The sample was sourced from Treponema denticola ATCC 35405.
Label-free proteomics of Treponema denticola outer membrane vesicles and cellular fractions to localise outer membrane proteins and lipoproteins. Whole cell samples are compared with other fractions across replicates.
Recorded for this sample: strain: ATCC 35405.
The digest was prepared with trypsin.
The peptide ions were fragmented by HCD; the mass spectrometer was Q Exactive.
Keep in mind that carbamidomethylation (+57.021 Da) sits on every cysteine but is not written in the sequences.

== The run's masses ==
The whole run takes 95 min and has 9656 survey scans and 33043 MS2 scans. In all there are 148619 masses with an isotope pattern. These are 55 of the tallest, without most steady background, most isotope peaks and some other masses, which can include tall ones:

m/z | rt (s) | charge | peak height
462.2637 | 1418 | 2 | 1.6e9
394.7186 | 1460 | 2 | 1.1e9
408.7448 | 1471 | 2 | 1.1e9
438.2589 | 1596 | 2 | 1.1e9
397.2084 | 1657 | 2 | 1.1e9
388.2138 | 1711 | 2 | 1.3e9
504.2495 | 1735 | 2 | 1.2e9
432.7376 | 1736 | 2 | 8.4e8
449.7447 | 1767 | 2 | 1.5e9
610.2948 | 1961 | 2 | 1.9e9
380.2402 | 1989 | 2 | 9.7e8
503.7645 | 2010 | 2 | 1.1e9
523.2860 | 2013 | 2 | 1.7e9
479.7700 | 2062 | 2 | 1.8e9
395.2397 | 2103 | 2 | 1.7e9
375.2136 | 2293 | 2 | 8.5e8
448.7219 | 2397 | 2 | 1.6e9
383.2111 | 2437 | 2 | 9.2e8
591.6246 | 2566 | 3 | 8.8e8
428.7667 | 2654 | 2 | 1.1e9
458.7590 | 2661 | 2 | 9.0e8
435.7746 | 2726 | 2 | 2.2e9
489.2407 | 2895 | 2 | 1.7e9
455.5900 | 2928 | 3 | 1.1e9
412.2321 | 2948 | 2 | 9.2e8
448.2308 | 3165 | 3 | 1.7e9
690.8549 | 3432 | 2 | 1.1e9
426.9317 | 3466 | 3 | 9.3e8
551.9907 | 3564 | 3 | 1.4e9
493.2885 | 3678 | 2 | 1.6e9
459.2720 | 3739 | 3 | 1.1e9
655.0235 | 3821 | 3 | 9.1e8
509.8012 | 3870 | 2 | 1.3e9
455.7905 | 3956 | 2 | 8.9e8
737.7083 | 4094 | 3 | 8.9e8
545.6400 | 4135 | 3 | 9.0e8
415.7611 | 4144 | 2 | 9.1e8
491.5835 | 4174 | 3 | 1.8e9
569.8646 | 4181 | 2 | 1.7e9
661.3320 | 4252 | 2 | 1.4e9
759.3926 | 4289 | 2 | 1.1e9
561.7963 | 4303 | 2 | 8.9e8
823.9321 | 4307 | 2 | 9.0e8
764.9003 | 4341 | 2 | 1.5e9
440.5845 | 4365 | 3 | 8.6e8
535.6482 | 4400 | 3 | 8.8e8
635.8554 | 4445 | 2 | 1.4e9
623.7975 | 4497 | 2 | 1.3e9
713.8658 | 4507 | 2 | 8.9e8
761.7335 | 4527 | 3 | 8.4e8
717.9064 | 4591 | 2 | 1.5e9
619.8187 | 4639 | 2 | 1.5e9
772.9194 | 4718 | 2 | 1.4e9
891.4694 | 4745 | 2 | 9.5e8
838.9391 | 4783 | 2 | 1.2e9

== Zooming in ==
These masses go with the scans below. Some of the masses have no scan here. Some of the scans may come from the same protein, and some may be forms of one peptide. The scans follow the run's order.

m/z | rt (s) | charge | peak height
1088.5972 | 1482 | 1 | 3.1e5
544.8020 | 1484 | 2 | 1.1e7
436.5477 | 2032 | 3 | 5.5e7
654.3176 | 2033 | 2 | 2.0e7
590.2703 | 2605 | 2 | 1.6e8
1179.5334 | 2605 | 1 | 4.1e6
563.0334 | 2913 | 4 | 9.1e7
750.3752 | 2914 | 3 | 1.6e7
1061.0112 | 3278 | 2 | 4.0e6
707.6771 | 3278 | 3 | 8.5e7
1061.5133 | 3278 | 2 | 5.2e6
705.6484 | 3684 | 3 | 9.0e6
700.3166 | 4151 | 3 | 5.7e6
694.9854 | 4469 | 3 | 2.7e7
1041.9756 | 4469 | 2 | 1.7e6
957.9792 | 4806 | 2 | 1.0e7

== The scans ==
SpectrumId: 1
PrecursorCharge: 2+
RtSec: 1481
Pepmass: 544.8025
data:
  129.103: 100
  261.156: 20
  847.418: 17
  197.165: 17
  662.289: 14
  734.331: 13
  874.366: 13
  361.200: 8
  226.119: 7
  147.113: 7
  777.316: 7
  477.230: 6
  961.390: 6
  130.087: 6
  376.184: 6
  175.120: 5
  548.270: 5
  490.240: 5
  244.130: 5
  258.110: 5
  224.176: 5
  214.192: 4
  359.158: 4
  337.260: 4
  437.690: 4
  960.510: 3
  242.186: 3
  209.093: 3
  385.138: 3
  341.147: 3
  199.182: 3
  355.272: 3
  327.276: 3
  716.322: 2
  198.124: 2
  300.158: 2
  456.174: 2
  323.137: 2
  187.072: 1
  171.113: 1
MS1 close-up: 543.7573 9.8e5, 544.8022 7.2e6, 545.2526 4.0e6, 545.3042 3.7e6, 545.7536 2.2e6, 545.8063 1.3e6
Peaks accounted for: y1-H2O+ = 129.103, y1-NH3+ = 130.087, y1+ = 147.113, a2+ = 214.192, b2-H2O+ = 224.176, b2+ = 242.186, y2-NH3+ = 244.130, int(GEA) = 258.110, y2+ = 261.156, int(IGE) = 300.158, a3+ = 327.276, b3-H2O+ = 337.260, b3+ = 355.272, y3-NH3+ = 359.158, y3+ = 376.184, y4+ = 477.230, y5+ = 548.270, y7-H2O+ = 716.322, y7+ = 734.331, y8+ = 847.418, y9+ = 960.510
Plausible peptides:
1) KIIGEATDNK (0.99)

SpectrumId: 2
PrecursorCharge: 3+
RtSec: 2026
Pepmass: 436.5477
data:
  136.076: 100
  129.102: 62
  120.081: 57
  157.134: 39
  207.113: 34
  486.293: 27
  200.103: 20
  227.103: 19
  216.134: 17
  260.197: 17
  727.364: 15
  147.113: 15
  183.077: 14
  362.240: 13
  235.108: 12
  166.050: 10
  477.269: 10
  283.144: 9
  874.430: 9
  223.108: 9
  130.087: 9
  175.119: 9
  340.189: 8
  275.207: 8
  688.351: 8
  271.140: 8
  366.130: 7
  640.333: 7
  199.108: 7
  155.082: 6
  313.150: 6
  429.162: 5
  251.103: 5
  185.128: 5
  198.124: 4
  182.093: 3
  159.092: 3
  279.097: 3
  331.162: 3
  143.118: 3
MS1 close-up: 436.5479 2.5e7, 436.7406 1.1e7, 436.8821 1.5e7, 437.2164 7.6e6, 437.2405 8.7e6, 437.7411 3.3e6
Peaks accounted for: Imm-F = 120.081, y1-H2O+ = 129.102, y1-NH3+ = 130.087, Imm-Y = 136.076, y1+ = 147.113, b2-H2O+ = 182.093, b2-NH3+ = 183.077, int(SK-H2O) = 198.124, b2+ = 200.103, int(AY-CO) = 207.113, int(SK) = 216.134, int(SY-CO) = 223.108, int(AY) = 235.108, int(SY) = 251.103, b3+ = 271.140, y2+ = 275.207, int(YD) = 279.097, int(DSK-H2O) = 313.150, int(DSK) = 331.162, y3+ = 362.240, int(SYD) = 366.130, y4+ = 477.269, y5+ = 640.333, y6+ = 727.364, y7+ = 874.430
Plausible peptides:
1) AQAYFSYDSKK (0.99)

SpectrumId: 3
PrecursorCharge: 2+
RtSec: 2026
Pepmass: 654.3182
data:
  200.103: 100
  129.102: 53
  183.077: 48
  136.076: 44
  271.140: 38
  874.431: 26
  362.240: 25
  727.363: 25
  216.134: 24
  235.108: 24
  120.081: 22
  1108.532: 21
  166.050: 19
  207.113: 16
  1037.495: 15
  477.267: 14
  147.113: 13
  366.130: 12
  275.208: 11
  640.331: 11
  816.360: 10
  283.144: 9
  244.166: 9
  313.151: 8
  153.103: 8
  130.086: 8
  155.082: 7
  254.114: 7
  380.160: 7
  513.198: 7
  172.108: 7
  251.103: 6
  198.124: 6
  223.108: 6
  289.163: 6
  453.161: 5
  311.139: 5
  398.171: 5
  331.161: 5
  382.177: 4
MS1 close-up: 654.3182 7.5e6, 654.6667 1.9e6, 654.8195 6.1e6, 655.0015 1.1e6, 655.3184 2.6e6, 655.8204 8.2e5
The same neutral mass as scan 2, in a different charge state and at about the same time. The peaks in common include that scan's b3+, y1+, y2+, y3+, y4+, y5+, y6+ and y7+.
Peaks accounted for: Imm-F = 120.081, y1-H2O+ = 129.102, y1-NH3+ = 130.086, Imm-Y = 136.076, y1+ = 147.113, a2+ = 172.108, b2-NH3+ = 183.077, int(SK-H2O) = 198.124, b2+ = 200.103, int(AY-CO) = 207.113, int(SK) = 216.134, int(SY-CO) = 223.108, int(AY) = 235.108, int(SY) = 251.103, b3-NH3+ = 254.114, b3+ = 271.140, y2+ = 275.208, int(YF-CO) = 283.144, int(YF) = 311.139, int(DSK-H2O) = 313.151, int(DSK) = 331.161, y3+ = 362.240, int(SYD) = 366.130, int(YFS-H2O) = 380.160, int(AYF) = 382.177, int(YFS) = 398.171, int(SYDS) = 453.161, y4+ = 477.267, int(FSYD) = 513.198, y5+ = 640.331, y6+ = 727.363, y7+ = 874.431, y8+ = 1037.495, y9+ = 1108.532
Plausible peptides:
1) AQAYFSYDSKK (0.99)

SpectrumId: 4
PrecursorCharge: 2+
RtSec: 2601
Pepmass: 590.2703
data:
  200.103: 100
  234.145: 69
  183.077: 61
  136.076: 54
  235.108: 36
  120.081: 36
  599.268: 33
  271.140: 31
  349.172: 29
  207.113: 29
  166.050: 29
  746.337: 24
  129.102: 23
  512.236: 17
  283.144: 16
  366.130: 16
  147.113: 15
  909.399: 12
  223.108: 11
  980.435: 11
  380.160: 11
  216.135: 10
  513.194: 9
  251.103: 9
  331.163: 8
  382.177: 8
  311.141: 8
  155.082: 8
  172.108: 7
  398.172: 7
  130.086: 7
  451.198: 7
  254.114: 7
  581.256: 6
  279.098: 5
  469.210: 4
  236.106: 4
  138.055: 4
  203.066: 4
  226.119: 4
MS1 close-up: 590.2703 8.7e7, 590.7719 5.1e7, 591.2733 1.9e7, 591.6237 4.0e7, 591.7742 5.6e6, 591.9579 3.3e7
Relative to scan 2, the neutral mass is about 128.10 Da lighter. Shared peaks include that scan's b2+, b3+ and y1+. Shifted by that mass: scan 2's y3+ to 234.145 (y2+ here), y4+ to 349.172 (y3+ here), y5+ to 512.236 (y4+ here), y6+ to 599.268 (y5+ here), y7+ to 746.337 (y6+ here).
Peaks accounted for: Imm-F = 120.081, y1-H2O+ = 129.102, y1-NH3+ = 130.086, Imm-Y = 136.076, y1+ = 147.113, a2+ = 172.108, b2-NH3+ = 183.077, b2+ = 200.103, int(DS) = 203.066, int(AY-CO) = 207.113, y2-H2O+ = 216.135, int(SY-CO) = 223.108, y2+ = 234.145, int(AY) = 235.108, int(SY) = 251.103, b3-NH3+ = 254.114, b3+ = 271.140, int(YD) = 279.098, int(YF-CO) = 283.144, int(YF) = 311.141, y3-H2O+ = 331.163, y3+ = 349.172, int(SYD) = 366.130, int(YFS-H2O) = 380.160, int(AYF) = 382.177, int(YFS) = 398.172, int(AYFS) = 469.210, y4+ = 512.236, y5+ = 599.268, y6+ = 746.337, y7+ = 909.399, y8+ = 980.435
Plausible peptides:
1) AQAYFSYDSK (0.99)

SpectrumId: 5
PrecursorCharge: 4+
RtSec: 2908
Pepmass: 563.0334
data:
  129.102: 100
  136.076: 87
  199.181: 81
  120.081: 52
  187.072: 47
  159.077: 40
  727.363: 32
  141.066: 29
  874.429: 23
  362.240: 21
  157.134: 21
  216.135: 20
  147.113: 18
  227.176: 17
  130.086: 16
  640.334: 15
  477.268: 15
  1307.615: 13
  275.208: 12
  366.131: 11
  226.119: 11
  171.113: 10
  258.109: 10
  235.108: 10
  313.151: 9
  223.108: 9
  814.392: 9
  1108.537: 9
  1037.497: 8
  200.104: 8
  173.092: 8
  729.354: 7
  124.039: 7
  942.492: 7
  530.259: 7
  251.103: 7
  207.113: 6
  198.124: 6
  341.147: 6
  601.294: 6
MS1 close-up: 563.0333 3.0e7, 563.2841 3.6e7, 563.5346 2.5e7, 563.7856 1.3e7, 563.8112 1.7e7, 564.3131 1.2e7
Relative to scan 3, this peptide measures about 941.48 Da heavier. The peaks in common include that scan's y2+, y3+, y4+, y5+, y6+, y7+, y8+ and y9+.
Peaks accounted for: Imm-F = 120.081, y1-H2O+ = 129.102, y1-NH3+ = 130.086, Imm-Y = 136.076, y1+ = 147.113, int(GE-CO) = 159.077, int(IG) = 171.113, int(AT) = 173.092, int(GE) = 187.072, int(SK-H2O) = 198.124, a2+ = 199.181, int(AQ) = 200.104, int(AY-CO) = 207.113, int(SK) = 216.135, int(SY-CO) = 223.108, b2+ = 227.176, int(AY) = 235.108, int(SY) = 251.103, int(GEA) = 258.109, y2+ = 275.208, y3+ = 362.240, int(SYD) = 366.131, y4+ = 477.268, y5+ = 640.334, y6+ = 727.363, b8+ = 814.392, y7+ = 874.429, b9+ = 942.492, y8+ = 1037.497, y9+ = 1108.537
Plausible peptides:
1) IIGEATDNKAQAYFSYDSKK (0.99)

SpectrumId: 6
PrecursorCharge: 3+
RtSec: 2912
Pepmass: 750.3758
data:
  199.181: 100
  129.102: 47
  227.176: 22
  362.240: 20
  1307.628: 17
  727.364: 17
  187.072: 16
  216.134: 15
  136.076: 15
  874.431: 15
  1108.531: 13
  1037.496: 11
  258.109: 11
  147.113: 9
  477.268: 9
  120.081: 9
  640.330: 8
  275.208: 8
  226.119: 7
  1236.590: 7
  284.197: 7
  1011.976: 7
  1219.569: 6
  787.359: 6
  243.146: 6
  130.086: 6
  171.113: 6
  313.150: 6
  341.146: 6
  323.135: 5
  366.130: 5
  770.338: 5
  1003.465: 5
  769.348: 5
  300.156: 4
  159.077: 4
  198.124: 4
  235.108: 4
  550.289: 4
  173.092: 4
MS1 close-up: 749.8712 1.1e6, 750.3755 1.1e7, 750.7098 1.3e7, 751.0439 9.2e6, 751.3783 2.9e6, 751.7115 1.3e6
Same neutral mass as scan 5, at another charge and at about the same time. Shared peaks include that scan's y2+, y3+, y4+, y5+, y6+, y7+, y8+ and y9+.
Peaks accounted for: Imm-F = 120.081, y1-H2O+ = 129.102, y1-NH3+ = 130.086, Imm-Y = 136.076, y1+ = 147.113, int(GE-CO) = 159.077, int(IG) = 171.113, int(AT) = 173.092, int(GE) = 187.072, int(SK-H2O) = 198.124, a2+ = 199.181, int(SK) = 216.134, b2+ = 227.176, int(AY) = 235.108, int(NK) = 243.146, int(GEA) = 258.109, y2+ = 275.208, b3+ = 284.197, int(IGE) = 300.156, y3+ = 362.240, int(SYD) = 366.130, y4+ = 477.268, y5+ = 640.330, y6+ = 727.364, y7+ = 874.431, y18-NH3++ = 1003.465, y18++ = 1011.976, y8+ = 1037.496, y9+ = 1108.531, y10-NH3+ = 1219.569, y10+ = 1236.590, y11+ = 1307.628
Plausible peptides:
1) IIGEATDNKAQAYFSYDSKK (0.99)

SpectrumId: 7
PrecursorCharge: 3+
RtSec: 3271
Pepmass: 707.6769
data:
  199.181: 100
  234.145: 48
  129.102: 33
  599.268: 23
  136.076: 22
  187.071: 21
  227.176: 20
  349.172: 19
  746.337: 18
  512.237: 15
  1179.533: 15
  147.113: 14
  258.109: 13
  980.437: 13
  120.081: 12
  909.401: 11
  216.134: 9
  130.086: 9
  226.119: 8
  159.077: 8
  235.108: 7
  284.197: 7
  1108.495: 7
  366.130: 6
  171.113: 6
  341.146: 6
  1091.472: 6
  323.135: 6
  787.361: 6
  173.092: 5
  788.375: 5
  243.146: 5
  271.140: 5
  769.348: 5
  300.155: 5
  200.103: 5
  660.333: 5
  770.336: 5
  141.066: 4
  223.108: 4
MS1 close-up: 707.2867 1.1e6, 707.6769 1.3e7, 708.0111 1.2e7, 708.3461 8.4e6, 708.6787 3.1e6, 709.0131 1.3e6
Against scan 5, the neutral mass is about 128.10 Da lighter. Recurring here: that scan's b2+ and y1+. Shifted by that mass: scan 5's y3+ to 234.145 (y2+ here), y4+ to 349.172 (y3+ here), y5+ to 512.237 (y4+ here), y6+ to 599.268 (y5+ here), y7+ to 746.337 (y6+ here).
Peaks accounted for: Imm-F = 120.081, y1-H2O+ = 129.102, y1-NH3+ = 130.086, Imm-Y = 136.076, y1+ = 147.113, int(GE-CO) = 159.077, int(IG) = 171.113, int(AT) = 173.092, int(GE) = 187.071, a2+ = 199.181, int(AQ) = 200.103, y2-H2O+ = 216.134, b2+ = 227.176, y2+ = 234.145, int(AY) = 235.108, int(NK) = 243.146, int(GEA) = 258.109, int(AQA) = 271.140, b3+ = 284.197, int(IGE) = 300.155, y3+ = 349.172, int(SYD) = 366.130, y4+ = 512.237, y5+ = 599.268, y6+ = 746.337, y7+ = 909.401, y8+ = 980.437, y9-NH3+ = 1091.472, y9+ = 1108.495, y10+ = 1179.533
Plausible peptides:
1) IIGEATDNKAQAYFSYDSK (0.99)

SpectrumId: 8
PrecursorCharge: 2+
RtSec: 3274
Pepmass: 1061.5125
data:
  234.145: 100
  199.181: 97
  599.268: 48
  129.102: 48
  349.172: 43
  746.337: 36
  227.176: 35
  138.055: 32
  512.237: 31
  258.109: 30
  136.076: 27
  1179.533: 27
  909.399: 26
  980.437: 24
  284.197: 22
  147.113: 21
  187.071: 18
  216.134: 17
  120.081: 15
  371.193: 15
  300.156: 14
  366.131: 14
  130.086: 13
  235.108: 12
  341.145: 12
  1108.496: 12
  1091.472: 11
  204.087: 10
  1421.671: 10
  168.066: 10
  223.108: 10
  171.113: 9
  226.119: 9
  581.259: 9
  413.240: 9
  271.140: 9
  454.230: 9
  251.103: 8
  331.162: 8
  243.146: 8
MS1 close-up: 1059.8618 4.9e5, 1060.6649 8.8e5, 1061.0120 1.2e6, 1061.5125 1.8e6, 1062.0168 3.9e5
Peaks accounted for: Imm-F = 120.081, y1-H2O+ = 129.102, y1-NH3+ = 130.086, Imm-Y = 136.076, y1+ = 147.113, int(IG) = 171.113, int(GE) = 187.071, a2+ = 199.181, y2-H2O+ = 216.134, int(SY-CO) = 223.108, b2+ = 227.176, y2+ = 234.145, int(AY) = 235.108, int(NK) = 243.146, int(SY) = 251.103, int(GEA) = 258.109, int(AQA) = 271.140, b3+ = 284.197, int(IGE) = 300.156, y3-H2O+ = 331.162, y3+ = 349.172, int(SYD) = 366.131, int(IGEA) = 371.193, b4+ = 413.240, y4+ = 512.237, y5-H2O+ = 581.259, y5+ = 599.268, y6+ = 746.337, y7+ = 909.399, y8+ = 980.437, y9-NH3+ = 1091.472, y9+ = 1108.496, y10+ = 1179.533, y12+ = 1421.671
Plausible peptides:
1) IIGEATDNKAQAYFSYDSK via the M+1 peak (0.99)

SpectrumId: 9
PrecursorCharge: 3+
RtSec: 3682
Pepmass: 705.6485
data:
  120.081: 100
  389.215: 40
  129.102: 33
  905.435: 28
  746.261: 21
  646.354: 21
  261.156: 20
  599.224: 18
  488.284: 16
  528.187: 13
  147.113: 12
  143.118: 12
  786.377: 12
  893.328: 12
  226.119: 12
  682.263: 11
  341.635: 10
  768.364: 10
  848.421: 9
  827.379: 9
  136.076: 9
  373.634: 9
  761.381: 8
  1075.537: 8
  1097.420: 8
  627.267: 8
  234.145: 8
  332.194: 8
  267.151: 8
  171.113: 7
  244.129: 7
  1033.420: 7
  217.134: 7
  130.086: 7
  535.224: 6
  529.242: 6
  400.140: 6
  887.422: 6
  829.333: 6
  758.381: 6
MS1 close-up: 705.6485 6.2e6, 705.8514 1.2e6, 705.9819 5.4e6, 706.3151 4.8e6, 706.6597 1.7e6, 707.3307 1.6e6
Peaks accounted for: Imm-F = 120.081, y1-H2O+ = 129.102, y1-NH3+ = 130.086, int(GL-CO) = 143.118, y1+ = 147.113, int(GL) = 171.113, y2-NH3+ = 244.129, y2+ = 261.156, y3+ = 332.194, b6++ = 373.634, y4+ = 389.215, y5+ = 488.284, b4+ = 528.187, b5-CH4SO+ = 535.224, b5+ = 599.224, y7+ = 646.354, b6-CH4SO+ = 682.263, b6+ = 746.261, y8+ = 761.381, b7-CH4SO+ = 829.333, y10-H2O+ = 887.422, b7+ = 893.328, y10+ = 905.435, b9-CH4SO+ = 1033.420, y12+ = 1075.537, b9+ = 1097.420
Plausible peptides:
1) DM(ox)HQAM(ox)FFGLGSDGTVGANK (0.99)

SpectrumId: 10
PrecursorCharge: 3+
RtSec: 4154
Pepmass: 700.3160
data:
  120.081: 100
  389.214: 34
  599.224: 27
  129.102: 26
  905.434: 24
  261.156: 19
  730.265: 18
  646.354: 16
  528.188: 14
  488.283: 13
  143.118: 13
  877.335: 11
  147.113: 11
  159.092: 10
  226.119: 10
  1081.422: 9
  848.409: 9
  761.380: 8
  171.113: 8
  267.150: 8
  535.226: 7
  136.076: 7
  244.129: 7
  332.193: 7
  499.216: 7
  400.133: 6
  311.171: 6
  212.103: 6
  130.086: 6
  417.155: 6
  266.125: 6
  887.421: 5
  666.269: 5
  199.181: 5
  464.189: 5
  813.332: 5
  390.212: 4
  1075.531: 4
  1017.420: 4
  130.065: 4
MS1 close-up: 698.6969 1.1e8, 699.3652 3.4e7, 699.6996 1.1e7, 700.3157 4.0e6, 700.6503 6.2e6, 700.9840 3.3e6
Against scan 9, the neutral mass is about 16.00 Da lighter. The peaks in common include scan 9's y2+, y3+, y4+, y5+, y7+, y8+, y10+ and y12+. Shifted by that mass: that scan's b6+ to 730.265, b7+ to 877.335, b9+ to 1081.422.
Peaks accounted for: Imm-F = 120.081, y1-H2O+ = 129.102, y1-NH3+ = 130.086, int(GL-CO) = 143.118, y1+ = 147.113, int(GL) = 171.113, y2-NH3+ = 244.129, y2+ = 261.156, int(HQ) = 266.125, y3+ = 332.193, y4+ = 389.214, b3+ = 400.133, b4-CH4SO+ = 464.189, y5+ = 488.283, b4+ = 528.188, b5-CH4SO+ = 535.226, b5+ = 599.224, y7+ = 646.354, b6-CH4SO+ = 666.269, b6+ = 730.265, y8+ = 761.380, b7-CH4SO+ = 813.332, y9+ = 848.409, b7+ = 877.335, y10-H2O+ = 887.421, y10+ = 905.434, b9-CH4SO+ = 1017.420, y12+ = 1075.531, b9+ = 1081.422
Plausible peptides:
1) DM(ox)HQAMFFGLGSDGTVGANK (0.99)

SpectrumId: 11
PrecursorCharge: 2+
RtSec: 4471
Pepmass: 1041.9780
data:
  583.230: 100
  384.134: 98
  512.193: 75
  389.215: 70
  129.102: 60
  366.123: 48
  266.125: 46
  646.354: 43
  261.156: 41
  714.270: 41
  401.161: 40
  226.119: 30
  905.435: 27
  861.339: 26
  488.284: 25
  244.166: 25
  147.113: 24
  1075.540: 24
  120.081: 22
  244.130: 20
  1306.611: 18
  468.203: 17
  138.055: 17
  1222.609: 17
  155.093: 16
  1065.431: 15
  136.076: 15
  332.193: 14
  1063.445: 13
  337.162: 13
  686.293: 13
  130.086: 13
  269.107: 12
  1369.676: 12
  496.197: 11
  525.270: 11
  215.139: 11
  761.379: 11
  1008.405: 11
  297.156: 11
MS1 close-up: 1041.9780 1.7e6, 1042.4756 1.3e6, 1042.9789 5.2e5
Against scan 10, this peptide measures about 15.98 Da lighter. Shared peaks include scan 10's y2+, y3+, y4+, y5+, y7+, y8+, y10+ and y12+. Moved by the same mass: that scan's b4+ to 512.193, b5+ to 583.230, b6+ to 714.270, b7+ to 861.339, b9+ to 1065.431.
Peaks accounted for: Imm-F = 120.081, y1-H2O+ = 129.102, y1-NH3+ = 130.086, y1+ = 147.113, y2-NH3+ = 244.130, y2+ = 261.156, int(HQ) = 266.125, int(MH) = 269.107, y3+ = 332.193, int(HQA) = 337.162, b3-H2O+ = 366.123, b3+ = 384.134, y4+ = 389.215, int(MHQA) = 468.203, y5+ = 488.284, b4+ = 512.193, b5+ = 583.230, y7+ = 646.354, b6+ = 714.270, y8+ = 761.379, b7+ = 861.339, y10+ = 905.435, b8+ = 1008.405, b9+ = 1065.431, y12+ = 1075.540, y13+ = 1222.609, y14+ = 1369.676
Plausible peptides:
1) DMHQAMFFGLGSDGTVGANK (0.99)

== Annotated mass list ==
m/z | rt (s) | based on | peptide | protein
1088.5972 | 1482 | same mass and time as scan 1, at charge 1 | KIIGEATDNK | Pyruvate ferredoxin/flavodoxin oxidoreductase family protein (Q73PY0)
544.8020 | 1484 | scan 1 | KIIGEATDNK | Pyruvate ferredoxin/flavodoxin oxidoreductase family protein (Q73PY0)
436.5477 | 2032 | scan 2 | AQAYFSYDSKK | Pyruvate ferredoxin/flavodoxin oxidoreductase family protein (Q73PY0)
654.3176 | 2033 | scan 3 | AQAYFSYDSKK | Pyruvate ferredoxin/flavodoxin oxidoreductase family protein (Q73PY0)
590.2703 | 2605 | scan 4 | AQAYFSYDSK | Pyruvate ferredoxin/flavodoxin oxidoreductase family protein (Q73PY0)
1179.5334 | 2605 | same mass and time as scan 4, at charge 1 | AQAYFSYDSK | Pyruvate ferredoxin/flavodoxin oxidoreductase family protein (Q73PY0)
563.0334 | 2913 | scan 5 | IIGEATDNKAQAYFSYDSKK | Pyruvate ferredoxin/flavodoxin oxidoreductase family protein (Q73PY0)
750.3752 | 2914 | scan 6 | IIGEATDNKAQAYFSYDSKK | Pyruvate ferredoxin/flavodoxin oxidoreductase family protein (Q73PY0)
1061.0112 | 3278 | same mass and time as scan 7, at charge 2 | IIGEATDNKAQAYFSYDSK | Pyruvate ferredoxin/flavodoxin oxidoreductase family protein (Q73PY0)
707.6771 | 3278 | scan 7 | IIGEATDNKAQAYFSYDSK | Pyruvate ferredoxin/flavodoxin oxidoreductase family protein (Q73PY0)
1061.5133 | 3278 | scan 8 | IIGEATDNKAQAYFSYDSK via the M+1 peak | Pyruvate ferredoxin/flavodoxin oxidoreductase family protein (Q73PY0)
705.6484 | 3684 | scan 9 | DM(ox)HQAM(ox)FFGLGSDGTVGANK | Pyruvate ferredoxin/flavodoxin oxidoreductase family protein (Q73PY0)
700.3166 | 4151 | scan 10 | DM(ox)HQAMFFGLGSDGTVGANK | Pyruvate ferredoxin/flavodoxin oxidoreductase family protein (Q73PY0)
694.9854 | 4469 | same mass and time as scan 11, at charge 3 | DMHQAMFFGLGSDGTVGANK | Pyruvate ferredoxin/flavodoxin oxidoreductase family protein (Q73PY0)
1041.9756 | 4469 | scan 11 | DMHQAMFFGLGSDGTVGANK | Pyruvate ferredoxin/flavodoxin oxidoreductase family protein (Q73PY0)
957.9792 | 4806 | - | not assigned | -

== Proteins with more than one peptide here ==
- Scans 1, 2, 3, 4, 5, 6, 7, 8, 9, 10 and 11: 6 peptides of Pyruvate ferredoxin/flavodoxin oxidoreductase family protein (TDE_0665, Q73PY0). These scans cover residues 424-443 and 447-467 of its 1186 residues.